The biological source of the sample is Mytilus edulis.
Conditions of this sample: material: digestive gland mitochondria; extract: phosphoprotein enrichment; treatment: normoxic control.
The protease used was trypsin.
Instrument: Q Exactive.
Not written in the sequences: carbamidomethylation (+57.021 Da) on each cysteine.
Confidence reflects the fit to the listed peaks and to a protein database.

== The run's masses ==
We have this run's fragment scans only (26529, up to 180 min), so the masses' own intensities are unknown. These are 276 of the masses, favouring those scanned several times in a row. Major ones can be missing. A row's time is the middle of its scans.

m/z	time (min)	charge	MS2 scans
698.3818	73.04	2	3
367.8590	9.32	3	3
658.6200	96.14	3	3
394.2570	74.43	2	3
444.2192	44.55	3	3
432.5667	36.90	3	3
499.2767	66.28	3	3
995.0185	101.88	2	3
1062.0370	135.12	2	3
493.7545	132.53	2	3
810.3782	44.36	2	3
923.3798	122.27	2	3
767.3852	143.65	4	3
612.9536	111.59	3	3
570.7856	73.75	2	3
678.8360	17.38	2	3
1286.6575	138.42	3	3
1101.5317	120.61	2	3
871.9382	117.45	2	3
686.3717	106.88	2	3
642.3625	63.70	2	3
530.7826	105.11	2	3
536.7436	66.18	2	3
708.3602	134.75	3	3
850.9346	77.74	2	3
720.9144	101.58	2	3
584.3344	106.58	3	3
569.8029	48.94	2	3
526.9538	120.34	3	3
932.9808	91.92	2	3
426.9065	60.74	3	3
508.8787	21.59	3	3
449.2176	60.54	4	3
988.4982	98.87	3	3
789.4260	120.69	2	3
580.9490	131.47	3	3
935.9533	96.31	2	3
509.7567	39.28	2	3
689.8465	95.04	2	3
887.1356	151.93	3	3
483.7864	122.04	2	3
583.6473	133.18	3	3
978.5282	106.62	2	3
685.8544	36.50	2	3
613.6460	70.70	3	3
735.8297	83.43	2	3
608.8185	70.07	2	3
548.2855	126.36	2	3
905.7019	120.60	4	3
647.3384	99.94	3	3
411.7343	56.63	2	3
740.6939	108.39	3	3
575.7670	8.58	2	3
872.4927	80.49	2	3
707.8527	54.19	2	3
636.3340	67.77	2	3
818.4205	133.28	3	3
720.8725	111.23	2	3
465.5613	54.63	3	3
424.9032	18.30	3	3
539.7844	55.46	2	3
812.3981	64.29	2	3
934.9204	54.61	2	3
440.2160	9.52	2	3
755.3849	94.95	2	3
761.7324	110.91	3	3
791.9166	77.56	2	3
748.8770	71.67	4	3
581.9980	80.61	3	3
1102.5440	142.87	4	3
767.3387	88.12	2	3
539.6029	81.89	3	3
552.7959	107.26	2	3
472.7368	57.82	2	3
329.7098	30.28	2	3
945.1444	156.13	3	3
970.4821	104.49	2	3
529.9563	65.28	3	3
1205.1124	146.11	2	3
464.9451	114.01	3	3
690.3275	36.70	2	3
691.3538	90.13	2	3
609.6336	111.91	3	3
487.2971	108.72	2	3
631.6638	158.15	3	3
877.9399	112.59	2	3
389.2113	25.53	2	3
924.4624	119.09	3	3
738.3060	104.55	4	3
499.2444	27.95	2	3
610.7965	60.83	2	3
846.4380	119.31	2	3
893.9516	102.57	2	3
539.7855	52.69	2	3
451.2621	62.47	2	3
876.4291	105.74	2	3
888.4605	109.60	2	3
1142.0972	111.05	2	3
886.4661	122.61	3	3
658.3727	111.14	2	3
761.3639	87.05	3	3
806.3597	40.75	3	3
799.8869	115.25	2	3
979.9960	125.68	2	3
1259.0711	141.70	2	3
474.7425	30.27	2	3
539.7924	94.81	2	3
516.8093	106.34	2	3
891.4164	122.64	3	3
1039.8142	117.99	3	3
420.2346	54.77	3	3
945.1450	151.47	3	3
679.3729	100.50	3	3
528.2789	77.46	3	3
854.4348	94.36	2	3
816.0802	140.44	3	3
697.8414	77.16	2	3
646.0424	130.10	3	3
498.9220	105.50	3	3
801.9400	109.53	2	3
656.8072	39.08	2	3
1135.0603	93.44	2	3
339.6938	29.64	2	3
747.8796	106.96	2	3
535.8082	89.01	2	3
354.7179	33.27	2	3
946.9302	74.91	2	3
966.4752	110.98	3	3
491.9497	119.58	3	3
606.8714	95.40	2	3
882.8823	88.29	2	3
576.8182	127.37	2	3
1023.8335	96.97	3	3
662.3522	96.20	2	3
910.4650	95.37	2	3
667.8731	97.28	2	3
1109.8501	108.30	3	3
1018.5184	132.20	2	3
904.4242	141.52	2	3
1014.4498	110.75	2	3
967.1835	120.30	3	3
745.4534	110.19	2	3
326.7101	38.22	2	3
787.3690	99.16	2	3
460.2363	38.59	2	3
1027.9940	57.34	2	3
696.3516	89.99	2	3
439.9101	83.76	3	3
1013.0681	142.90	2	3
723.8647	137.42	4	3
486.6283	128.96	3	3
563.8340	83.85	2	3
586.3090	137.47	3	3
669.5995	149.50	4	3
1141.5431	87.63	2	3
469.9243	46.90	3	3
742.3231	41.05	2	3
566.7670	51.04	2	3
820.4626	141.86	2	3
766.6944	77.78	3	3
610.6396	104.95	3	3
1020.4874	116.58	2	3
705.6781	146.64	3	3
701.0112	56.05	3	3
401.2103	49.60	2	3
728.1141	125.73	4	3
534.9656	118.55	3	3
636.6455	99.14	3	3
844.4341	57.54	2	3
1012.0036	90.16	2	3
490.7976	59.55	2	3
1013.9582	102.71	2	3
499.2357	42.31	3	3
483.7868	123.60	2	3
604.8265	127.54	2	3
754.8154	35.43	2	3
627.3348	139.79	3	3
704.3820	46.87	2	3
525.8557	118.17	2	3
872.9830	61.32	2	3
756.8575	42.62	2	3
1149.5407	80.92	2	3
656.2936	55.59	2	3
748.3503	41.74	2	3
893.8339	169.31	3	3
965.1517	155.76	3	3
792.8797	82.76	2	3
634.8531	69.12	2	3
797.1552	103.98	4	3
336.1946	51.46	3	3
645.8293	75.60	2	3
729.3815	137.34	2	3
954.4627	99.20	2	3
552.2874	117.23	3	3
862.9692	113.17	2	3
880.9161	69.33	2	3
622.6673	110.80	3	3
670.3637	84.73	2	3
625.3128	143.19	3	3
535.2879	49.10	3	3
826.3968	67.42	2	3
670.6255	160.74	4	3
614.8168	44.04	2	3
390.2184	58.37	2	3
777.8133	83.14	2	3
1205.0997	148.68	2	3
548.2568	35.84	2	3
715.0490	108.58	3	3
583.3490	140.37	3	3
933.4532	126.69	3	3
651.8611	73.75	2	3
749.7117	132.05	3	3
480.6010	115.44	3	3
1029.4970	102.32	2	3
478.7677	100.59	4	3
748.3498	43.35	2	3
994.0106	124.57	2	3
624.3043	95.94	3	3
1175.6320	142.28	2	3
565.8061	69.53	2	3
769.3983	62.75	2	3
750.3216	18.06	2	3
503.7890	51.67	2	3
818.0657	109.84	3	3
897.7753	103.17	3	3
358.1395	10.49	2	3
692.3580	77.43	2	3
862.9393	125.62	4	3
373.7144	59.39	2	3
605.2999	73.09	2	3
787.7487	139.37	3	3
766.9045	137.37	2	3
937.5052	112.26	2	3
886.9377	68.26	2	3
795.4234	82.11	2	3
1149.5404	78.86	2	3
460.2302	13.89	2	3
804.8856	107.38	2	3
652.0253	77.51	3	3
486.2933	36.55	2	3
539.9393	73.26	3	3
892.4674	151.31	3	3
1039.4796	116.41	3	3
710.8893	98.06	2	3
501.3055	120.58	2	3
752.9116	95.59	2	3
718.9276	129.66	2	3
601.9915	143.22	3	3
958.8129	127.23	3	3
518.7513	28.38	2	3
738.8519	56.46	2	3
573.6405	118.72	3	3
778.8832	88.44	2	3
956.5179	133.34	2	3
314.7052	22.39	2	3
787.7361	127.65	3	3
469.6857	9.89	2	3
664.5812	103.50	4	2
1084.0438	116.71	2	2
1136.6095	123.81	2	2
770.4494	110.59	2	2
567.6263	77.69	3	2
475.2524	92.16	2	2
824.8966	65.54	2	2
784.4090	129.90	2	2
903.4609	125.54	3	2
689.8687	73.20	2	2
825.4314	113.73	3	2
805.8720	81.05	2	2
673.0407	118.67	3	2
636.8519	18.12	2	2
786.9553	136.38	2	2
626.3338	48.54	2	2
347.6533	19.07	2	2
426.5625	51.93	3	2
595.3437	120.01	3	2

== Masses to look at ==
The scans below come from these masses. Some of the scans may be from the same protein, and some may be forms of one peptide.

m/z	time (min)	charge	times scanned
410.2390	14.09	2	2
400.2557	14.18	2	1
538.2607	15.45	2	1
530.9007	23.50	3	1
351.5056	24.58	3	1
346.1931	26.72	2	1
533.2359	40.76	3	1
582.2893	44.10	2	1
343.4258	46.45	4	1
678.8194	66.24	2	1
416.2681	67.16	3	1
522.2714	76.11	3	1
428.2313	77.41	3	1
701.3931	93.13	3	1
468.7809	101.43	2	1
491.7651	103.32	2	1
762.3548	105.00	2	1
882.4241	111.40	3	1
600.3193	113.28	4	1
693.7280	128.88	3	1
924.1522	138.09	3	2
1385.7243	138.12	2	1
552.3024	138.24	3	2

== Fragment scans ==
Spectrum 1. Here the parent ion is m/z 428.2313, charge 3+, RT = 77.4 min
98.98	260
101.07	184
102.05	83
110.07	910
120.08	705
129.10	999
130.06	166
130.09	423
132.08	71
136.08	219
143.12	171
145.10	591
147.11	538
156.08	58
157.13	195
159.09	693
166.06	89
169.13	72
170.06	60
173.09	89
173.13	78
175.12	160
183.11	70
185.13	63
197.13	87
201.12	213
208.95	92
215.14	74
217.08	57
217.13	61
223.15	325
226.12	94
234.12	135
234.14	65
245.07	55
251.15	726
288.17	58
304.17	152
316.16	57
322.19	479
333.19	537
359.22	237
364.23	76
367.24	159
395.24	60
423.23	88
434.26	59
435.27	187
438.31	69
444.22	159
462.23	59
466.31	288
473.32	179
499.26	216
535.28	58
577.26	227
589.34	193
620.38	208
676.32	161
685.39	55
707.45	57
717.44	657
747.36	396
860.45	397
Annotated peaks:
| m/z | ion |
|---|---|
| 147.11 | y1+ |
| 333.19 | y2+ |
| 462.23 | y3+ |
| 577.26 | y4+ |
| 676.32 | y5+ |
| 747.36 | y6+ |
| 860.45 | y7+ |
| 499.26 | y8++ |
| 173.09 | b2+ |
| 423.23 | b4+ |
| 129.10 | y1-H2O+ |
| 130.09 | y1-NH3+ |
| 316.16 | y2-NH3+ |
| 444.22 | y3-H2O+ |
| 589.34 | b6-H2O+ |
| 145.10 | a2+ |
| 395.24 | a4+ |
| 322.19 | internal ALH |
| 364.23 | internal LHL |
| 435.27 | internal ALHL |
| 102.05 | imm E |
| 110.07 | imm H |
| 159.09 | imm W |
Match: TALHLAVDEWK (99%)
From: Uncharacterized protein (MEDL_69058, A0A8S3VLH6)

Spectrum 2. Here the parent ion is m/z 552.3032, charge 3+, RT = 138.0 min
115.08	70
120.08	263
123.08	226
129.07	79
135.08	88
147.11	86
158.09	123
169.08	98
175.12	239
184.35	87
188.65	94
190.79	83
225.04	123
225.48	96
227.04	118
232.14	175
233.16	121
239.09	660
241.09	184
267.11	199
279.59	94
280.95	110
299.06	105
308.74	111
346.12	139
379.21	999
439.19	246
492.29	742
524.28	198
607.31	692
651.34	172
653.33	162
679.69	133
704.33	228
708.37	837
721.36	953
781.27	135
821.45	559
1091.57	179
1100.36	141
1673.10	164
Annotated peaks:
| m/z | ion |
|---|---|
| 175.12 | y1+ |
| 232.14 | y2+ |
| 379.21 | y3+ |
| 492.29 | y4+ |
| 607.31 | y5+ |
| 721.36 | y6+ |
| 439.19 | b4+ |
| 651.34 | b6+ |
| 708.37 | b7+ |
| 821.45 | b8+ |
| 158.09 | y1-NH3+ |
| 704.33 | y6-NH3+ |
| 267.11 | internal EH |
| 120.08 | imm F |
Match: TAEHLVGLLNDLFGR (99%)
From: Adenylate cyclase type 9 (MEDL_18127, A0A8S3RER8)

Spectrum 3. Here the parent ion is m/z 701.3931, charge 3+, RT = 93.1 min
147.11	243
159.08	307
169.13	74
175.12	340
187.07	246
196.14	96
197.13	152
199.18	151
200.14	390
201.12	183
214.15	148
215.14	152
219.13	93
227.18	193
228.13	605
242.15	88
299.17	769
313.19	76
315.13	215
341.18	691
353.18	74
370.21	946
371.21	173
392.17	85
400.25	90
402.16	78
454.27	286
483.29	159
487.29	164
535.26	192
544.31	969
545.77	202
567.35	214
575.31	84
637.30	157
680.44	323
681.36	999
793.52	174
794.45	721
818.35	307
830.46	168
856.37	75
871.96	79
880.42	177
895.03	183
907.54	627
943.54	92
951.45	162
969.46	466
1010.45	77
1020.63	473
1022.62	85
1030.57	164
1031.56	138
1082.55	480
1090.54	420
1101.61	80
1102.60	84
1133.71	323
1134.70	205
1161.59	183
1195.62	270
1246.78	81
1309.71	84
Annotated peaks:
| m/z | ion |
|---|---|
| 147.11 | y1+ |
| 400.25 | y4+ |
| 487.29 | y5+ |
| 544.31 | y6+ |
| 681.36 | y7+ |
| 341.18 | y7++ |
| 794.45 | y8+ |
| 907.54 | y9+ |
| 454.27 | y9++ |
| 1020.63 | y10+ |
| 1133.71 | y11+ |
| 567.35 | y11++ |
| 1246.78 | y12+ |
| 187.07 | b2+ |
| 315.13 | b3+ |
| 402.16 | b4+ |
| 856.37 | b8+ |
| 969.46 | b9+ |
| 1082.55 | b10+ |
| 1195.62 | b11+ |
| 951.45 | b9-H2O+ |
| 871.96 | b17-NH3++ |
| 159.08 | a2+ |
| 169.13 | internal PV-CO |
| 197.13 | internal PV |
| 199.18 | internal LL-CO |
| 227.18 | internal LL |
| 680.44 | internal PDKLLI |
Match: DAQSNPDKLLILIHGSGPVK (99%)
From: FAM172 family protein homolog CG10038,Cotranscriptional regulator FAM172A,Cotranscriptional regulator FAM172A homolog (MEDL_10307, A0A8S3QL95)

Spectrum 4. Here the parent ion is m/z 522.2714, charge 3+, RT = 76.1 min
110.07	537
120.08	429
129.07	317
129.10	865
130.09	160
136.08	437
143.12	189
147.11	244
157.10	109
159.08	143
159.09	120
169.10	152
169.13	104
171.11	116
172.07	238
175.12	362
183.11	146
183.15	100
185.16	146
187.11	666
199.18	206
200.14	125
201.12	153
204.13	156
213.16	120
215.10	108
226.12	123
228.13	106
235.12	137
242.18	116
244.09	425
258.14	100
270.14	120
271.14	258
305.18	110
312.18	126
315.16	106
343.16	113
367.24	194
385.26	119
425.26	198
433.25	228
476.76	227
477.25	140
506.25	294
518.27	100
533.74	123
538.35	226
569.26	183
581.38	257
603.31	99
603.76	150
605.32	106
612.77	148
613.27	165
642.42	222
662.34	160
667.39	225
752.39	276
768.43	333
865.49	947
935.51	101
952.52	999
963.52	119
Annotated peaks:
| m/z | ion |
|---|---|
| 175.12 | y1+ |
| 312.18 | y2+ |
| 425.26 | y3+ |
| 538.35 | y4+ |
| 667.39 | y5+ |
| 768.43 | y6+ |
| 865.49 | y7+ |
| 433.25 | y7++ |
| 952.52 | y8+ |
| 476.76 | y8++ |
| 129.07 | b2+ |
| 244.09 | b3+ |
| 343.16 | b4+ |
| 315.16 | a4+ |
| 271.14 | internal VNG |
| 110.07 | imm H |
Match: GADVNGVSPTELLHR (99%)
From: Adenylate cyclase type 9 (MEDL_18127, A0A8S3RER8)

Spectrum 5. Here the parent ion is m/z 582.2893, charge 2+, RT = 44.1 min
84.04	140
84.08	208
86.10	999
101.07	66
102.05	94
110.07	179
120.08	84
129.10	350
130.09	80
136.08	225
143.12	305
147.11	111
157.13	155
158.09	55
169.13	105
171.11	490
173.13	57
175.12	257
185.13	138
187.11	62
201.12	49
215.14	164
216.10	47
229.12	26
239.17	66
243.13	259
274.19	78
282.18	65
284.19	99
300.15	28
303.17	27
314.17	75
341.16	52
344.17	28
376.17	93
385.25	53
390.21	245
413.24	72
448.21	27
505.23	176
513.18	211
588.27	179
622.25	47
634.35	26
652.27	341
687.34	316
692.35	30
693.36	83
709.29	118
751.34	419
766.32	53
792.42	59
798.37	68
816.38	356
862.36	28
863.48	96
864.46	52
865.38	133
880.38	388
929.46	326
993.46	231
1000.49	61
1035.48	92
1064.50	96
Annotated peaks:
| m/z | ion |
|---|---|
| 175.12 | y1+ |
| 303.17 | y2+ |
| 390.21 | y3+ |
| 505.23 | y4+ |
| 652.27 | y5+ |
| 751.34 | y6+ |
| 376.17 | y6++ |
| 880.38 | y7+ |
| 993.46 | y8+ |
| 1064.50 | y9+ |
| 171.11 | b2+ |
| 284.19 | b3+ |
| 413.24 | b4+ |
| 158.09 | y1-NH3+ |
| 588.27 | y5-CH4SO+ |
| 687.34 | y6-CH4SO+ |
| 344.17 | y6-CH4SO++ |
| 816.38 | y7-CH4SO+ |
| 862.36 | y7-H2O+ |
| 929.46 | y8-CH4SO+ |
| 143.12 | a2+ |
| 385.25 | a4+ |
| 157.13 | internal AL-CO |
| 185.13 | internal AL |
| 201.12 | internal EV-CO |
| 215.14 | internal LE-CO |
| 216.10 | internal SQ |
| 229.12 | internal EV |
| 243.13 | internal LE |
| 314.17 | internal ALE |
| 84.04 | imm E-H2O |
| 86.10 | imm L/I |
| 101.07 | imm Q |
| 102.05 | imm E |
Match: VALEVM[Oxidation]DSQR (99%)
From: Adenylate cyclase type 9 (MEDL_18127, A0A8S3RER8)

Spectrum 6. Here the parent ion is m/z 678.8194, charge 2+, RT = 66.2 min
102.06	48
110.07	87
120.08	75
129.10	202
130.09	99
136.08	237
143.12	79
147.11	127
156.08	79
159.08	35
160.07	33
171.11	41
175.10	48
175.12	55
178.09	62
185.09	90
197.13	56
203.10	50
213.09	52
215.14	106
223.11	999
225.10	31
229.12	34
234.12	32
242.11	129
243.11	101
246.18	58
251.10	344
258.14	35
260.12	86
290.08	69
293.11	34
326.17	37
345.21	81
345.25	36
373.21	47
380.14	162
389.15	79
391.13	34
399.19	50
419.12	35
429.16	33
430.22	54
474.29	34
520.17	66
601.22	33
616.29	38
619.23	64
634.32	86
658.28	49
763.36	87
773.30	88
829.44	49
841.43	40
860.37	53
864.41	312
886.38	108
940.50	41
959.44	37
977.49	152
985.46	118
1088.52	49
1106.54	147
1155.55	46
Annotated peaks:
| m/z | ion |
|---|---|
| 147.11 | y1+ |
| 246.18 | y2+ |
| 345.25 | y3+ |
| 474.29 | y4+ |
| 634.32 | y5+ |
| 763.36 | y6+ |
| 864.41 | y7+ |
| 977.49 | y8+ |
| 1106.54 | y9+ |
| 251.10 | b2+ |
| 380.14 | b3+ |
| 129.10 | y1-H2O+ |
| 130.09 | y1-NH3+ |
| 1088.52 | y9-H2O+ |
| 223.11 | a2+ |
| 197.13 | internal IT-H2O |
| 215.14 | internal IT |
| 229.12 | internal EV |
| 290.08 | internal EC |
| 293.11 | internal YE |
| 389.15 | internal CEV |
| 391.13 | internal TEC |
| 419.12 | internal ECE |
| 520.17 | internal TECE |
| 102.06 | imm E |
| 136.08 | imm Y |
Match: SYEITECEVVK (99%)
From: Uncharacterized protein (MEDL_69058, A0A8S3VLH6)

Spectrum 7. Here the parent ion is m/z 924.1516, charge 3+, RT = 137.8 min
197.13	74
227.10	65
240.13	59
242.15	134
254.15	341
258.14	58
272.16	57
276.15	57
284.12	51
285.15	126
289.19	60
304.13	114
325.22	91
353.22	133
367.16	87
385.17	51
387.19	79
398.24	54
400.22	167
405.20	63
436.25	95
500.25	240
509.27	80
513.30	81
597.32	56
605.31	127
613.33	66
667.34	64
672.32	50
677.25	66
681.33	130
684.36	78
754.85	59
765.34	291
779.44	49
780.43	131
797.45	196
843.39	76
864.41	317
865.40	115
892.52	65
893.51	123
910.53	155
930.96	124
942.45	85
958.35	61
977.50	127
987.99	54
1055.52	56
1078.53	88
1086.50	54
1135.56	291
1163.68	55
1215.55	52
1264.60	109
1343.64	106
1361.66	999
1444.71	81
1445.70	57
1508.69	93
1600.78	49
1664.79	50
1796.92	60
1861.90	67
Annotated peaks:
| m/z | ion |
|---|---|
| 276.15 | y2+ |
| 405.20 | y3+ |
| 605.31 | y5+ |
| 765.34 | y6+ |
| 864.41 | y7+ |
| 977.50 | y8+ |
| 1078.53 | y9+ |
| 1135.56 | y10+ |
| 1264.60 | y11+ |
| 1361.66 | y12+ |
| 681.33 | y12++ |
| 1508.69 | y13+ |
| 754.85 | y13++ |
| 1664.79 | y15+ |
| 930.96 | y17++ |
| 272.16 | b3+ |
| 400.22 | b4+ |
| 513.30 | b5+ |
| 684.36 | b7+ |
| 797.45 | b8+ |
| 910.53 | b9+ |
| 1163.68 | b12+ |
| 258.14 | y2-H2O+ |
| 387.19 | y3-H2O+ |
| 1343.64 | y12-H2O+ |
| 672.32 | y12-H2O++ |
| 1600.78 | y15-CH4SO+ |
| 254.15 | b3-H2O+ |
| 667.34 | b7-NH3+ |
| 779.44 | b8-H2O+ |
| 780.43 | b8-NH3+ |
| 892.52 | b9-H2O+ |
| 893.51 | b9-NH3+ |
| 197.13 | internal PV |
| 227.10 | internal PE |
| 242.15 | internal LQ |
| 284.12 | internal PEG |
| 285.15 | internal IGN |
| 304.13 | internal GVM[Oxidation] |
| 353.22 | internal PVGV |
| 385.17 | internal PEGT |
| 398.24 | internal IGNI |
| 500.25 | internal PVGVM[Oxidation] |
| 597.32 | internal PEGTIV |
Match: ASLQIGNILPVGVM[Oxidation]PEGTIVCSLEEK (99%)
From: Large ribosomal subunit protein uL2 (MEDL_49467, A0A8S3TTY1)

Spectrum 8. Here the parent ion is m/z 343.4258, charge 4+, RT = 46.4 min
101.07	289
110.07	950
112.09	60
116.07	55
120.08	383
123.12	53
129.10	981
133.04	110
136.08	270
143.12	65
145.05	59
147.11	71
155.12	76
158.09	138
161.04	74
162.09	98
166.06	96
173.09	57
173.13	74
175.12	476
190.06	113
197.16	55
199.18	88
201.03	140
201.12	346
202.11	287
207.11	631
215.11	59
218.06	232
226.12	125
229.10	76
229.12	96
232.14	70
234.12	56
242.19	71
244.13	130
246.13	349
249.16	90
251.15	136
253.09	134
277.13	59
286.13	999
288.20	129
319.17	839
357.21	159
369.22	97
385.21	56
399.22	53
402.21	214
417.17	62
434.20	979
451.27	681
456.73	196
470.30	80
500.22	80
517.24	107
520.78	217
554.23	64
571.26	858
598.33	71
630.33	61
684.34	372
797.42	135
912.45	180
Annotated peaks:
| m/z | ion |
|---|---|
| 175.12 | y1+ |
| 232.14 | y2+ |
| 319.17 | y3+ |
| 434.20 | y4+ |
| 571.26 | y5+ |
| 286.13 | y5++ |
| 684.34 | y6+ |
| 797.42 | y7+ |
| 399.22 | y7++ |
| 912.45 | y8+ |
| 456.73 | y8++ |
| 520.78 | y9++ |
| 218.06 | b2+ |
| 158.09 | y1-NH3+ |
| 215.11 | y2-NH3+ |
| 417.17 | y4-NH3+ |
| 554.23 | y5-NH3+ |
| 277.13 | y5-H2O++ |
| 190.06 | a2+ |
| 201.12 | internal DI-CO |
| 229.12 | internal DI |
| 242.19 | internal IK |
| 244.13 | internal KD |
| 251.15 | internal IH |
| 253.09 | internal HD |
| 357.21 | internal IKD |
| 470.30 | internal IKDI |
| 517.24 | internal CIKD |
| 110.07 | imm H |
| 112.09 | imm R-NH3 |
| 133.04 | imm C(cam) |
Match: GCIKDIIHDSGR (99%)
From: Large ribosomal subunit protein uL2 (MEDL_49467, A0A8S3TTY1)

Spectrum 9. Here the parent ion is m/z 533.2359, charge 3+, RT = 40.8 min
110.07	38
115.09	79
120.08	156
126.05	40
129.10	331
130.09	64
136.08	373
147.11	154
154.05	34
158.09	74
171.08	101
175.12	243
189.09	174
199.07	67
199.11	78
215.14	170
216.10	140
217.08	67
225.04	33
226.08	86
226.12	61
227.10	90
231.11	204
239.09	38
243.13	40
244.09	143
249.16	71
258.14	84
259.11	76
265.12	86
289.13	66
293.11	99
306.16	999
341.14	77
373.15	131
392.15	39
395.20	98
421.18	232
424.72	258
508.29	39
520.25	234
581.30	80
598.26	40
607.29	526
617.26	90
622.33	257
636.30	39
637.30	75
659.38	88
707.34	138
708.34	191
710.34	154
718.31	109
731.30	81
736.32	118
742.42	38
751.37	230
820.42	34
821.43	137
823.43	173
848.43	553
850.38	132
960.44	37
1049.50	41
Annotated peaks:
| m/z | ion |
|---|---|
| 175.12 | y1+ |
| 306.16 | y2+ |
| 421.18 | y3+ |
| 520.25 | y4+ |
| 607.29 | y5+ |
| 736.32 | y6+ |
| 850.38 | y7+ |
| 158.09 | y1-NH3+ |
| 289.13 | y2-NH3+ |
| 718.31 | y6-H2O+ |
| 259.11 | b2-NH3+ |
| 373.15 | b3-H2O+ |
| 617.26 | b5-NH3+ |
| 731.30 | b6-NH3+ |
| 120.08 | imm F |
Match: QFDKDNNESVDMR (99%)
From: Adenylate cyclase type 9 (MEDL_18127, A0A8S3RER8)
Likely also present: SEPENLGYR, 2+, precursor 532.75. Ions: b2+ 217.08, y3+ 395.20, y4+ 508.29, y5+ 622.33, y6+ 751.37, y7+ 848.43

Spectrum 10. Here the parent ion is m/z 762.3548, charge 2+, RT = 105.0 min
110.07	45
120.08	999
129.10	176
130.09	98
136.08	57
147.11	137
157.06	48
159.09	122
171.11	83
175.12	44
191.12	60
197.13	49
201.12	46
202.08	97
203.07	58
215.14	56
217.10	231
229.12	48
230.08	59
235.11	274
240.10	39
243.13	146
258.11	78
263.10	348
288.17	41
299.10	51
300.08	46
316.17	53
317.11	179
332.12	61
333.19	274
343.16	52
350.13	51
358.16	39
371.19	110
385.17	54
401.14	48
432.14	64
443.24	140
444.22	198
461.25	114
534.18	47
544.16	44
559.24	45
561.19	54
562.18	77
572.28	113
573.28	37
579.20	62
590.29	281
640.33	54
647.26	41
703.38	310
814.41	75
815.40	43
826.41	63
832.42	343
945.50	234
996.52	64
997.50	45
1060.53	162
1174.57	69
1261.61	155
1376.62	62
Annotated peaks:
| m/z | ion |
|---|---|
| 147.11 | y1+ |
| 333.19 | y2+ |
| 461.25 | y3+ |
| 590.29 | y4+ |
| 703.38 | y5+ |
| 832.42 | y6+ |
| 945.50 | y7+ |
| 1060.53 | y8+ |
| 1174.57 | y9+ |
| 1261.61 | y10+ |
| 1376.62 | y11+ |
| 263.10 | b2+ |
| 350.13 | b3+ |
| 579.20 | b5+ |
| 129.10 | y1-H2O+ |
| 130.09 | y1-NH3+ |
| 316.17 | y2-NH3+ |
| 443.24 | y3-H2O+ |
| 444.22 | y3-NH3+ |
| 572.28 | y4-H2O+ |
| 814.41 | y6-H2O+ |
| 332.12 | b3-H2O+ |
| 561.19 | b5-H2O+ |
| 562.18 | b5-NH3+ |
| 235.11 | a2+ |
| 201.12 | internal DL-CO |
| 202.08 | internal SN |
| 203.07 | internal DS |
| 215.14 | internal LE-CO |
| 229.12 | internal DL |
| 230.08 | internal ND |
| 240.10 | internal EQ-H2O |
| 243.13 | internal LE |
| 258.11 | internal EQ |
| 299.10 | internal DSN-H2O |
| 317.11 | internal DSN |
| 343.16 | internal NDL |
| 358.16 | internal DLE |
| 371.19 | internal IEQ |
| 432.14 | internal DSND |
| 120.08 | imm F |
| 159.09 | imm W |
Match: FDSNDLEIEQWK (99%)
From: Adenylate cyclase type 9 (MEDL_18127, A0A8S3RER8)

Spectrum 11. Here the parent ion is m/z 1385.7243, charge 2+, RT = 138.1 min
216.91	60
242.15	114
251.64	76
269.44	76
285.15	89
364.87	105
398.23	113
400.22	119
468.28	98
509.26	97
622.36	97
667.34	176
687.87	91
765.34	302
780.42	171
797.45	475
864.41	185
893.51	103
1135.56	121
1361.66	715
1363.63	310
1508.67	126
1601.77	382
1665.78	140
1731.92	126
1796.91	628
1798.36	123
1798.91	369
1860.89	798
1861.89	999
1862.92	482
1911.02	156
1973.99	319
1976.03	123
The same neutral mass as scan 7, in a different charge state and at about the same time. Shared peaks include scan 7's b4+, b8+, y6+, y7+, y10+, y12+ and y13+.
Annotated peaks:
| m/z | ion |
|---|---|
| 765.34 | y6+ |
| 864.41 | y7+ |
| 1135.56 | y10+ |
| 1361.66 | y12+ |
| 1508.67 | y13+ |
| 1860.89 | y17+ |
| 1973.99 | y18+ |
| 400.22 | b4+ |
| 797.45 | b8+ |
| 1796.91 | y17-CH4SO+ |
| 667.34 | b7-NH3+ |
| 780.42 | b8-NH3+ |
| 893.51 | b9-NH3+ |
| 242.15 | internal LQ |
| 285.15 | internal IGN |
| 398.23 | internal IGNI |
| 1861.89 | y17+ M+1 |
Match: ASLQIGNILPVGVM[Oxidation]PEGTIVCSLEEK (90%)
From: Large ribosomal subunit protein uL2 (MEDL_49467, A0A8S3TTY1)

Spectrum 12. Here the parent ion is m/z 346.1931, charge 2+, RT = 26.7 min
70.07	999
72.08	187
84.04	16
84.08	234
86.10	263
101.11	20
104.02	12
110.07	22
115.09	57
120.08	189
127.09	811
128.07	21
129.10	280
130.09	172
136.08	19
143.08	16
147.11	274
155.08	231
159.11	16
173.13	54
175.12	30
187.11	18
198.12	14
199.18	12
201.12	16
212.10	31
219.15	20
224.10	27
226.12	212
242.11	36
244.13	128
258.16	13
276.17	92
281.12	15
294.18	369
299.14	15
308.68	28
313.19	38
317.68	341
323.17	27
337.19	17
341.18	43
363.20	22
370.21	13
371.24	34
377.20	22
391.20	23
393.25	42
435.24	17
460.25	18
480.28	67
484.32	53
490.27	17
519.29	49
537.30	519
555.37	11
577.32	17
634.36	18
Annotated peaks:
| m/z | ion |
|---|---|
| 147.11 | y1+ |
| 294.18 | y2+ |
| 393.25 | y3+ |
| 480.28 | y4+ |
| 537.30 | y5+ |
| 634.36 | y6+ |
| 317.68 | y6++ |
| 155.08 | b2+ |
| 212.10 | b3+ |
| 299.14 | b4+ |
| 129.10 | y1-H2O+ |
| 130.09 | y1-NH3+ |
| 276.17 | y2-H2O+ |
| 519.29 | y5-H2O+ |
| 308.68 | y6-H2O++ |
| 281.12 | b4-H2O+ |
| 127.09 | a2+ |
| 337.19 | precursor-H2O++ |
| 159.11 | internal SV-CO |
| 187.11 | internal SV |
| 224.10 | internal PGS-H2O |
| 226.12 | internal GSV-H2O |
| 242.11 | internal PGS |
| 244.13 | internal GSV |
| 341.18 | internal PGSV |
| 391.20 | internal GSVF |
| 70.07 | imm P |
| 72.08 | imm V |
| 84.08 | imm K-NH3 |
| 101.11 | imm K |
| 120.08 | imm F |
Match: GPGSVFK (99%)
From: Large ribosomal subunit protein uL2 (MEDL_49467, A0A8S3TTY1)

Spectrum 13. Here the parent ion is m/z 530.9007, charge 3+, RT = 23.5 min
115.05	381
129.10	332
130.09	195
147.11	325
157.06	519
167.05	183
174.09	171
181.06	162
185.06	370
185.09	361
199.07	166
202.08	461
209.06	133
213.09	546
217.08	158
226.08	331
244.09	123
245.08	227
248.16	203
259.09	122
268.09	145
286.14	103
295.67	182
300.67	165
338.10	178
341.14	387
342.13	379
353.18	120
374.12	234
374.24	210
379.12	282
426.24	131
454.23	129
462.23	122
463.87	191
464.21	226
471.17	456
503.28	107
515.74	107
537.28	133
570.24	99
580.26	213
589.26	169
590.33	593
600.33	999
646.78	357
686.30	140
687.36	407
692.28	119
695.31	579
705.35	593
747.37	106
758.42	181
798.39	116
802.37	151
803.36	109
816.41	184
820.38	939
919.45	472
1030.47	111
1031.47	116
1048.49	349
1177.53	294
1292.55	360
Annotated peaks:
| m/z | ion |
|---|---|
| 147.11 | y1+ |
| 248.16 | y2+ |
| 590.33 | y5+ |
| 295.67 | y5++ |
| 705.35 | y6+ |
| 353.18 | y6++ |
| 820.38 | y7+ |
| 919.45 | y8+ |
| 1048.49 | y9+ |
| 1177.53 | y10+ |
| 589.26 | y10++ |
| 1292.55 | y11+ |
| 646.78 | y11++ |
| 695.31 | y12++ |
| 463.87 | y12+++ |
| 202.08 | b2+ |
| 129.10 | y1-H2O+ |
| 130.09 | y1-NH3+ |
| 802.37 | y7-H2O+ |
| 1030.47 | y9-H2O+ |
| 1031.47 | y9-NH3+ |
| 515.74 | y9-H2O++ |
| 580.26 | y10-H2O++ |
| 686.30 | y12-H2O++ |
| 185.06 | b2-NH3+ |
| 174.09 | a2+ |
| 185.09 | internal PD-CO |
| 213.09 | internal PD |
| 217.08 | internal DE-CO |
| 245.08 | internal DE |
| 259.09 | internal EE |
| 342.13 | internal PDE |
| 374.12 | internal DEE |
| 471.17 | internal PDEE |
| 570.24 | internal PDEEV |
| 464.21 | y12+++ M+1 |
Match: SNPDEEVDDGRETK (99%)
From: Adenylate cyclase type 9 (MEDL_18127, A0A8S3RER8)
Likely also present: ENESPENIK, 2+, precursor 530.25. Ions: b2+ 244.09, y3+ 374.24, y4+ 503.28, y5+ 600.33, y6+ 687.36, y7+ 816.41

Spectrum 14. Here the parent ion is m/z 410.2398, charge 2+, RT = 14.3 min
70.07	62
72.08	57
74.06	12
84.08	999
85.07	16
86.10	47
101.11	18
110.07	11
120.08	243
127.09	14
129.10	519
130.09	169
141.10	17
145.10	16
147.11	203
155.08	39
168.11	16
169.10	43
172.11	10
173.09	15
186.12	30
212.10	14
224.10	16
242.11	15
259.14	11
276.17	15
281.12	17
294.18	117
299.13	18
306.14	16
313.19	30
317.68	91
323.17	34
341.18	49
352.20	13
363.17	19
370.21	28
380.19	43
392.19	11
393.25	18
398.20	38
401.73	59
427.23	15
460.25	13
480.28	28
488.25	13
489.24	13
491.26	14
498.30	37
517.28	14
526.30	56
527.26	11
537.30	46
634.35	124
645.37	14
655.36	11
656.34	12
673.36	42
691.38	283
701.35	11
Relative to scan 12, the neutral mass is about 128.09 Da heavier. The peaks in common include scan 12's y1+, y2+, y3+, y4+, y5+, y6+ and y6++. Shifted by that mass: that scan's b4+ to 427.23 (b5+ here).
Annotated peaks:
| m/z | ion |
|---|---|
| 147.11 | y1+ |
| 294.18 | y2+ |
| 393.25 | y3+ |
| 480.28 | y4+ |
| 537.30 | y5+ |
| 634.35 | y6+ |
| 317.68 | y6++ |
| 691.38 | y7+ |
| 186.12 | b2+ |
| 427.23 | b5+ |
| 526.30 | b6+ |
| 673.36 | b7+ |
| 129.10 | y1-H2O+ |
| 130.09 | y1-NH3+ |
| 276.17 | y2-H2O+ |
| 168.11 | b2-H2O+ |
| 169.10 | b2-NH3+ |
| 323.17 | b4-NH3+ |
| 655.36 | b7-H2O+ |
| 656.34 | b7-NH3+ |
| 101.11 | a1+ |
| 498.30 | a6+ |
| 645.37 | a7+ |
| 401.73 | precursor-NH3++ |
| 127.09 | internal GP-CO |
| 155.08 | internal GP |
| 212.10 | internal GPG |
| 224.10 | internal PGS-H2O |
| 242.11 | internal PGS |
| 299.13 | internal GPGS |
| 341.18 | internal PGSV |
| 488.25 | internal PGSVF |
| 70.07 | imm P |
| 72.08 | imm V |
| 84.08 | imm K-NH3 |
| 120.08 | imm F |
Match: KGPGSVFK (99%)
From: Large ribosomal subunit protein uL2 (MEDL_49467, A0A8S3TTY1)

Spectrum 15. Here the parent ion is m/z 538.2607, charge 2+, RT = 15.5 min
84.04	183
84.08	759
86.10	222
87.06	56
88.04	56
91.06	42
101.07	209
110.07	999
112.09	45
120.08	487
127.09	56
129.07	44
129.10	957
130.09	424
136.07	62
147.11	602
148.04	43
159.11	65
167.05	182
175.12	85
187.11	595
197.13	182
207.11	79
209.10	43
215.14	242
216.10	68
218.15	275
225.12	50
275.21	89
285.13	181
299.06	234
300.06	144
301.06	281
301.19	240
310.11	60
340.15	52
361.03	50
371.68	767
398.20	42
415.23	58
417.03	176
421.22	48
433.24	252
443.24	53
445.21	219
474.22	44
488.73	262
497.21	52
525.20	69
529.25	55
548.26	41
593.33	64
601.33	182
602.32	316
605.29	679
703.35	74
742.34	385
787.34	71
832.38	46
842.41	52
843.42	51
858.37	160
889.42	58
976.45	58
Annotated peaks:
| m/z | ion |
|---|---|
| 147.11 | y1+ |
| 218.15 | y2+ |
| 433.24 | y5+ |
| 548.26 | y6+ |
| 605.29 | y7+ |
| 742.34 | y8+ |
| 371.68 | y8++ |
| 889.42 | y9+ |
| 445.21 | y9++ |
| 976.45 | y10+ |
| 488.73 | y10++ |
| 187.11 | b2+ |
| 787.34 | b8+ |
| 858.37 | b9+ |
| 129.10 | y1-H2O+ |
| 130.09 | y1-NH3+ |
| 415.23 | y5-H2O+ |
| 159.11 | a2+ |
| 529.25 | precursor-H2O++ |
| 101.07 | internal GA-CO |
| 129.07 | internal GA |
| 216.10 | internal SGA |
| 285.13 | internal FH |
| 310.11 | internal HGD |
| 84.08 | imm K-NH3 |
| 88.04 | imm D |
| 110.07 | imm H |
| 120.08 | imm F |
Match: VSFHGDSGAAK (99%)
From: Adenylate cyclase type 9 (MEDL_18127, A0A8S3RER8)

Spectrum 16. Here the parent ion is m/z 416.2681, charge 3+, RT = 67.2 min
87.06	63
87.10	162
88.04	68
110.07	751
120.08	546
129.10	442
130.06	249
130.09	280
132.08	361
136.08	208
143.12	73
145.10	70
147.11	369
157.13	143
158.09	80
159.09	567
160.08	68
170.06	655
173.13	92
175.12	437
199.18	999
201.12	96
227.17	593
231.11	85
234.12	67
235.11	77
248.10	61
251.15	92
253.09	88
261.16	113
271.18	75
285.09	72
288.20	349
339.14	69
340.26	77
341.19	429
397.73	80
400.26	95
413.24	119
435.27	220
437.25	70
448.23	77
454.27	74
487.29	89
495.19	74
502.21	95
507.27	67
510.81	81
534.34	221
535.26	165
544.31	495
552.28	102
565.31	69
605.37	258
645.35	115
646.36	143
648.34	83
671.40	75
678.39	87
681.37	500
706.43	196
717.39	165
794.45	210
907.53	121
Compared with scan 3, this peptide measures about 855.38 Da lighter. Shared peaks include scan 3's y4+, y5+, y6+, y7+, y7++, y8+, y9+ and y9++. Moved by the same mass: that scan's b10+ to 227.17 (b2+ here), b11+ to 340.26 (b3+ here).
Annotated peaks:
| m/z | ion |
|---|---|
| 147.11 | y1+ |
| 400.26 | y4+ |
| 487.29 | y5+ |
| 544.31 | y6+ |
| 681.37 | y7+ |
| 341.19 | y7++ |
| 794.45 | y8+ |
| 397.73 | y8++ |
| 907.53 | y9+ |
| 454.27 | y9++ |
| 510.81 | y10++ |
| 227.17 | b2+ |
| 340.26 | b3+ |
| 129.10 | y1-H2O+ |
| 130.09 | y1-NH3+ |
| 199.18 | a2+ |
| 339.14 | internal HGSG |
| 110.07 | imm H |
Match: LLILIHGSGPVK (99%)
From: FAM172 family protein homolog CG10038,Cotranscriptional regulator FAM172A,Cotranscriptional regulator FAM172A homolog (MEDL_10307, A0A8S3QL95)

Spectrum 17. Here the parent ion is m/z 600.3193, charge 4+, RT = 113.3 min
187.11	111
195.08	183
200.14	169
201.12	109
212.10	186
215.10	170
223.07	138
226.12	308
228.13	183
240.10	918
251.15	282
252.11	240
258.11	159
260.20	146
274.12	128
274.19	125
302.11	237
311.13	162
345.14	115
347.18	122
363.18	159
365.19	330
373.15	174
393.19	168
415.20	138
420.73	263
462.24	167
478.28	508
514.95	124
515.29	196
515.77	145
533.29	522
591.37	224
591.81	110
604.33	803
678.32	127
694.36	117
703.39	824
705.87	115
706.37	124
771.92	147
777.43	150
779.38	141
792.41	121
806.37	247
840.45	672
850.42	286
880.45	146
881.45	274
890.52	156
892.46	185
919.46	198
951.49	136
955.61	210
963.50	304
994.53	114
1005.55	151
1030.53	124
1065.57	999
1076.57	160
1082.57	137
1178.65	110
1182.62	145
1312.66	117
Annotated peaks:
| m/z | ion |
|---|---|
| 260.20 | y2+ |
| 604.33 | y5+ |
| 703.39 | y6+ |
| 840.45 | y7+ |
| 420.73 | y7++ |
| 1065.57 | y9+ |
| 533.29 | y9++ |
| 1178.65 | y10+ |
| 771.92 | y13++ |
| 514.95 | y13+++ |
| 258.11 | b2+ |
| 951.49 | y8-NH3+ |
| 240.10 | b2-H2O+ |
| 311.13 | b3-H2O+ |
| 187.11 | internal VS |
| 200.14 | internal NI-CO |
| 226.12 | internal PQ |
| 228.13 | internal NI |
| 251.15 | internal LH |
| 252.11 | internal HN |
| 274.12 | internal DW-CO |
| 302.11 | internal DW |
| 345.14 | internal SEQ |
| 363.18 | internal PQH |
| 365.19 | internal LHN |
| 373.15 | internal ADW |
| 415.20 | internal DWL |
| 462.24 | internal PQHV |
| 478.28 | internal LLHN |
| 678.32 | internal PQHVSE |
| 515.29 | y13+++ M+1 |
Match: EQADWLLHNIIPQHVSEQLK (90%)
From: Adenylate cyclase type 9 (MEDL_18127, A0A8S3RER8)

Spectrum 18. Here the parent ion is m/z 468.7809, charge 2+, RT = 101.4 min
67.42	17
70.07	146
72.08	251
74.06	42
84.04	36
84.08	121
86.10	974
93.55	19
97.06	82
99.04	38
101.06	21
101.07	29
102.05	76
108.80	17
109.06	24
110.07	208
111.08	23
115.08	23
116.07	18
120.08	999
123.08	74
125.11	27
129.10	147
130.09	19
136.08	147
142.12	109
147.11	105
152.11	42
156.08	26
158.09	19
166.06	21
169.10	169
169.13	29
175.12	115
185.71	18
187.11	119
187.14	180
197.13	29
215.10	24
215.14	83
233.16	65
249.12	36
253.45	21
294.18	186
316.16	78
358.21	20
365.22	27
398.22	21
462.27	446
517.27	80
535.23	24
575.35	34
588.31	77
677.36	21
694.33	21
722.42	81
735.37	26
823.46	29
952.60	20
Annotated peaks:
| m/z | ion |
|---|---|
| 147.11 | y1+ |
| 294.18 | y2+ |
| 365.22 | y3+ |
| 462.27 | y4+ |
| 575.35 | y5+ |
| 722.42 | y6+ |
| 823.46 | y7+ |
| 215.14 | b2+ |
| 129.10 | y1-H2O+ |
| 130.09 | y1-NH3+ |
| 197.13 | b2-H2O+ |
| 187.14 | a2+ |
| 169.10 | internal PA |
| 249.12 | internal TF |
| 316.16 | internal PAF |
| 358.21 | internal FLP |
| 70.07 | imm P |
| 74.06 | imm T |
| 84.08 | imm K-NH3 |
| 86.10 | imm L/I |
| 120.08 | imm F |
Match: LTFLPAFK (99%)
From: BglX (MEDL_6990, A0A8S3Q8F5)

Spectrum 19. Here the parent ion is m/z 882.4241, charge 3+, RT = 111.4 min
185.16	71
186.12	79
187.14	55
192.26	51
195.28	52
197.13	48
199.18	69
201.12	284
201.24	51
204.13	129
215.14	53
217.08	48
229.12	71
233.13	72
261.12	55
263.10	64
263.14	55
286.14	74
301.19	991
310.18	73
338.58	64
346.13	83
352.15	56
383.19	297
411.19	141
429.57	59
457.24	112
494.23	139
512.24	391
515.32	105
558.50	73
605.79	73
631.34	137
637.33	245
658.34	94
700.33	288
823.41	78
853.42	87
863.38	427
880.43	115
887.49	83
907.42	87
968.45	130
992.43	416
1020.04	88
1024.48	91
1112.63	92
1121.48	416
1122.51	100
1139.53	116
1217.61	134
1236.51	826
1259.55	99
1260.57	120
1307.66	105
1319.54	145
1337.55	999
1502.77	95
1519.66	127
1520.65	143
Annotated peaks:
| m/z | ion |
|---|---|
| 204.13 | y2+ |
| 301.19 | y3+ |
| 631.34 | y7+ |
| 907.42 | y9+ |
| 1122.51 | y11+ |
| 637.33 | b5+ |
| 823.41 | b6+ |
| 1024.48 | b8+ |
| 1139.53 | b9+ |
| 186.12 | y2-H2O+ |
| 261.12 | b4-NH3++ |
| 1121.48 | b9-H2O+ |
Match: FKFDVWSNDVTLANTM[Oxidation]ESSGVPGK (90%)
From: Adenylate cyclase type 9 (MEDL_18127, A0A8S3RER8)

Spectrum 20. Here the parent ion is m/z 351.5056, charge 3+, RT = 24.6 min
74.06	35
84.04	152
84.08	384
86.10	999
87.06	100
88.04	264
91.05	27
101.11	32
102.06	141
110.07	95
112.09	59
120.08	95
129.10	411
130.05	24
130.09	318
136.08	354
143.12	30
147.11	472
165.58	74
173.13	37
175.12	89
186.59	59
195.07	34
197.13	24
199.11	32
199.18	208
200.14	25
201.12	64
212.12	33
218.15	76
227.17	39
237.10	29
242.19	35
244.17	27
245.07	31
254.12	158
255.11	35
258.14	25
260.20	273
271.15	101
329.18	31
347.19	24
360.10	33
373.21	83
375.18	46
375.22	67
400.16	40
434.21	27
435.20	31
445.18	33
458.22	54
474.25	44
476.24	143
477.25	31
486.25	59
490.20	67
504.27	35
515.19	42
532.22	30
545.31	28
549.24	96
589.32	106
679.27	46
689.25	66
Annotated peaks:
| m/z | ion |
|---|---|
| 147.11 | y1+ |
| 74.06 | y1++ |
| 260.20 | y2+ |
| 375.22 | y3+ |
| 504.27 | y4+ |
| 271.15 | b2+ |
| 434.21 | b3+ |
| 549.24 | b4+ |
| 129.10 | y1-H2O+ |
| 130.09 | y1-NH3+ |
| 242.19 | y2-H2O+ |
| 486.25 | y4-H2O+ |
| 254.12 | b2-NH3+ |
| 532.22 | b4-NH3+ |
| 445.18 | b7-NH3++ |
| 87.06 | a1+ |
| 245.07 | internal DE |
| 360.10 | internal DED |
| 435.20 | internal RYD |
| 84.04 | imm E-H2O |
| 84.08 | imm K-NH3 |
| 86.10 | imm L/I |
| 88.04 | imm D |
| 101.11 | imm K |
| 102.06 | imm E |
| 112.09 | imm R-NH3 |
| 136.08 | imm Y |
Match: NRYDEDLK (99%)
From: Adenylate cyclase type 9 (MEDL_18127, A0A8S3RER8)

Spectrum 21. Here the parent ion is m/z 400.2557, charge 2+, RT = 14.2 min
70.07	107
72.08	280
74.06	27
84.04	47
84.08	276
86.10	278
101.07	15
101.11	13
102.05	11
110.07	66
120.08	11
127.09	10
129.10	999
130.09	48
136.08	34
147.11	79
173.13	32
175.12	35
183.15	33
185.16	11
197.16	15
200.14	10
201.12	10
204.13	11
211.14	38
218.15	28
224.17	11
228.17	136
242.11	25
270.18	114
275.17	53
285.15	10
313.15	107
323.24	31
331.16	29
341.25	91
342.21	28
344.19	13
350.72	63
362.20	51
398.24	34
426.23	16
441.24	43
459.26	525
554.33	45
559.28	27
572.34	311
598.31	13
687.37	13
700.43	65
Annotated peaks:
| m/z | ion |
|---|---|
| 147.11 | y1+ |
| 218.15 | y2+ |
| 275.17 | y3+ |
| 362.20 | y4+ |
| 459.26 | y5+ |
| 572.34 | y6+ |
| 700.43 | y7+ |
| 350.72 | y7++ |
| 228.17 | b2+ |
| 341.25 | b3+ |
| 129.10 | y1-H2O+ |
| 130.09 | y1-NH3+ |
| 200.14 | y2-H2O+ |
| 201.12 | y2-NH3+ |
| 344.19 | y4-H2O+ |
| 441.24 | y5-H2O+ |
| 554.33 | y6-H2O+ |
| 342.21 | y7-NH3++ |
| 211.14 | b2-NH3+ |
| 323.24 | b3-H2O+ |
| 242.11 | internal PSG |
| 313.15 | internal PSGA |
| 70.07 | imm P |
| 72.08 | imm V |
| 84.08 | imm K-NH3 |
| 86.10 | imm L/I |
| 101.11 | imm K |
Match: VKLPSGAK (99%)
From: Large ribosomal subunit protein uL2 (MEDL_49467, A0A8S3TTY1)

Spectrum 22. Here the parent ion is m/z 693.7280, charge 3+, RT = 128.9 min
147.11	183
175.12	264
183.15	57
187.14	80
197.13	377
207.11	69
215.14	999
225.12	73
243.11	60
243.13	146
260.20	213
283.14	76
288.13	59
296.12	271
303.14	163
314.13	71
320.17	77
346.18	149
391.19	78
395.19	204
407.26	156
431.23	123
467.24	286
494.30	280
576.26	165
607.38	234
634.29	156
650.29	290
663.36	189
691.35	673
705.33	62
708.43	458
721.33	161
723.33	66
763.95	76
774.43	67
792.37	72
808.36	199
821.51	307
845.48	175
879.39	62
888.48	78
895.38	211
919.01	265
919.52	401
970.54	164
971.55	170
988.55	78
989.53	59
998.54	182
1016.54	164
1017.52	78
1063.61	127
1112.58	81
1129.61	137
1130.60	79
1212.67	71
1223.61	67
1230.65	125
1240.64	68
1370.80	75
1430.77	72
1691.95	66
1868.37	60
Annotated peaks:
| m/z | ion |
|---|---|
| 147.11 | y1+ |
| 260.20 | y2+ |
| 407.26 | y3+ |
| 494.30 | y4+ |
| 607.38 | y5+ |
| 708.43 | y6+ |
| 821.51 | y7+ |
| 1063.61 | y9+ |
| 1370.80 | y12+ |
| 763.95 | y13++ |
| 845.48 | y14++ |
| 919.01 | y15++ |
| 243.13 | b2+ |
| 1016.54 | b8+ |
| 1130.60 | b9+ |
| 225.12 | b2-H2O+ |
| 691.35 | b5-H2O+ |
| 346.18 | b5-H2O++ |
| 395.19 | b6-NH3++ |
| 998.54 | b8-H2O+ |
| 1112.58 | b9-H2O+ |
| 1240.64 | b10-H2O+ |
| 215.14 | a2+ |
| 243.11 | internal NQ |
| 320.17 | internal YR |
| 467.24 | internal FYR |
| 919.52 | y15++ M+1 |
Match: ELFYRPPINQLTLSFLK (99%)
From: Adenylate cyclase type 9 (MEDL_18127, A0A8S3RER8)

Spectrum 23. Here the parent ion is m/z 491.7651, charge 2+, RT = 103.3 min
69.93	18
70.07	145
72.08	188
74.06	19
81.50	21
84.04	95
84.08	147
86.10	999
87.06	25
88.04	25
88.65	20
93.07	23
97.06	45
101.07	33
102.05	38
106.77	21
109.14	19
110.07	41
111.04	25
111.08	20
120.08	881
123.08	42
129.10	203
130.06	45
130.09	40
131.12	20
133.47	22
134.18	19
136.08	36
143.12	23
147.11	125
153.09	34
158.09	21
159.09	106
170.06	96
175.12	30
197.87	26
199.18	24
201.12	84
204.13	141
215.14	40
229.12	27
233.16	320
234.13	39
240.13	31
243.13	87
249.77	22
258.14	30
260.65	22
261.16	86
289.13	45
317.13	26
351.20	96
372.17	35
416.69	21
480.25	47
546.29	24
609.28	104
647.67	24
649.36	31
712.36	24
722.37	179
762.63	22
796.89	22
Annotated peaks:
| m/z | ion |
|---|---|
| 147.11 | y1+ |
| 204.13 | y2+ |
| 351.20 | y3+ |
| 480.25 | y4+ |
| 609.28 | y5+ |
| 722.37 | y6+ |
| 261.16 | b2+ |
| 129.10 | y1-H2O+ |
| 130.09 | y1-NH3+ |
| 233.16 | a2+ |
| 215.14 | internal LE-CO |
| 243.13 | internal LE |
| 372.17 | internal LEE |
| 84.04 | imm E-H2O |
| 84.08 | imm K-NH3 |
| 86.10 | imm L/I |
| 102.05 | imm E |
| 120.08 | imm F |
Match: FLLEEFGK (99%)
From: DNAJC16 (MEDL_51191, A0A8S3U5I2)

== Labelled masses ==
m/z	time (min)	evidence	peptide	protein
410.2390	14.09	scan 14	KGPGSVFK	Large ribosomal subunit protein uL2 (A0A8S3TTY1)
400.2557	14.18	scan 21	VKLPSGAK	Large ribosomal subunit protein uL2 (A0A8S3TTY1)
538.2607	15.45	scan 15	VSFHGDSGAAK	Adenylate cyclase type 9 (A0A8S3RER8)
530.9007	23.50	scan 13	SNPDEEVDDGRETK	Adenylate cyclase type 9 (A0A8S3RER8)
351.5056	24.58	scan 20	NRYDEDLK	Adenylate cyclase type 9 (A0A8S3RER8)
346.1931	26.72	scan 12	GPGSVFK	Large ribosomal subunit protein uL2 (A0A8S3TTY1)
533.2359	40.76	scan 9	QFDKDNNESVDMR	Adenylate cyclase type 9 (A0A8S3RER8)
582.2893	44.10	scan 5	VALEVM[Oxidation]DSQR	Adenylate cyclase type 9 (A0A8S3RER8)
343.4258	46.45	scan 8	GCIKDIIHDSGR	Large ribosomal subunit protein uL2 (A0A8S3TTY1)
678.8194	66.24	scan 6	SYEITECEVVK	Uncharacterized protein (A0A8S3VLH6)
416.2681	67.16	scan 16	LLILIHGSGPVK	FAM172 family protein homolog CG10038,Cotranscriptional regulator FAM172A,Cotranscriptional regulator FAM172A homolog (A0A8S3QL95)
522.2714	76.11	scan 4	GADVNGVSPTELLHR	Adenylate cyclase type 9 (A0A8S3RER8)
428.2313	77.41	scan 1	TALHLAVDEWK	Uncharacterized protein (A0A8S3VLH6)
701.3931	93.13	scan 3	DAQSNPDKLLILIHGSGPVK	FAM172 family protein homolog CG10038,Cotranscriptional regulator FAM172A,Cotranscriptional regulator FAM172A homolog (A0A8S3QL95)
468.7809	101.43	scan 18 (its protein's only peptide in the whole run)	LTFLPAFK	BglX (A0A8S3Q8F5) (rests on one peptide)
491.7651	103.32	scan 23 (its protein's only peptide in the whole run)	FLLEEFGK	DNAJC16 (A0A8S3U5I2) (rests on one peptide)
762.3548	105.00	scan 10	FDSNDLEIEQWK	Adenylate cyclase type 9 (A0A8S3RER8)
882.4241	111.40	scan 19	FKFDVWSNDVTLANTM[Oxidation]ESSGVPGK	Adenylate cyclase type 9 (A0A8S3RER8)
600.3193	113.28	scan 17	EQADWLLHNIIPQHVSEQLK	Adenylate cyclase type 9 (A0A8S3RER8)
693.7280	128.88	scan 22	ELFYRPPINQLTLSFLK	Adenylate cyclase type 9 (A0A8S3RER8)
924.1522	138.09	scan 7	ASLQIGNILPVGVM[Oxidation]PEGTIVCSLEEK	Large ribosomal subunit protein uL2 (A0A8S3TTY1)
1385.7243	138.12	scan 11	ASLQIGNILPVGVM[Oxidation]PEGTIVCSLEEK	Large ribosomal subunit protein uL2 (A0A8S3TTY1)
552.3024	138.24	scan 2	TAEHLVGLLNDLFGR	Adenylate cyclase type 9 (A0A8S3RER8)

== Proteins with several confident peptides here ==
- Scans 1 and 6: 2 peptides of Uncharacterized protein (MEDL_69058, A0A8S3VLH6). These scans cover residues 104-114 and 722-732 of its 800 residues.
- Scans 2, 4, 5, 9, 10, 13, 15, 17, 19, 20 and 22: 11 peptides of Adenylate cyclase type 9 (MEDL_18127, A0A8S3RER8). These scans cover residues 55-66, 274-297, 337-351, 401-413, 431-454, 576-590, 651-667, 676-683, 914-924 and 934-953 of its 1132 residues.
- Scans 3 and 16: 2 peptides of FAM172 family protein homolog CG10038,Cotranscriptional regulator FAM172A,Cotranscriptional regulator FAM172A homolog (MEDL_10307, A0A8S3QL95). These scans cover residues 108-127 of its 418 residues.
- Scans 7, 8, 11, 12, 14 and 21: 5 peptides of Large ribosomal subunit protein uL2 (MEDL_49467, A0A8S3TTY1). These scans cover residues 35-42, 68-79, 119-144 and 173-180 of its 285 residues.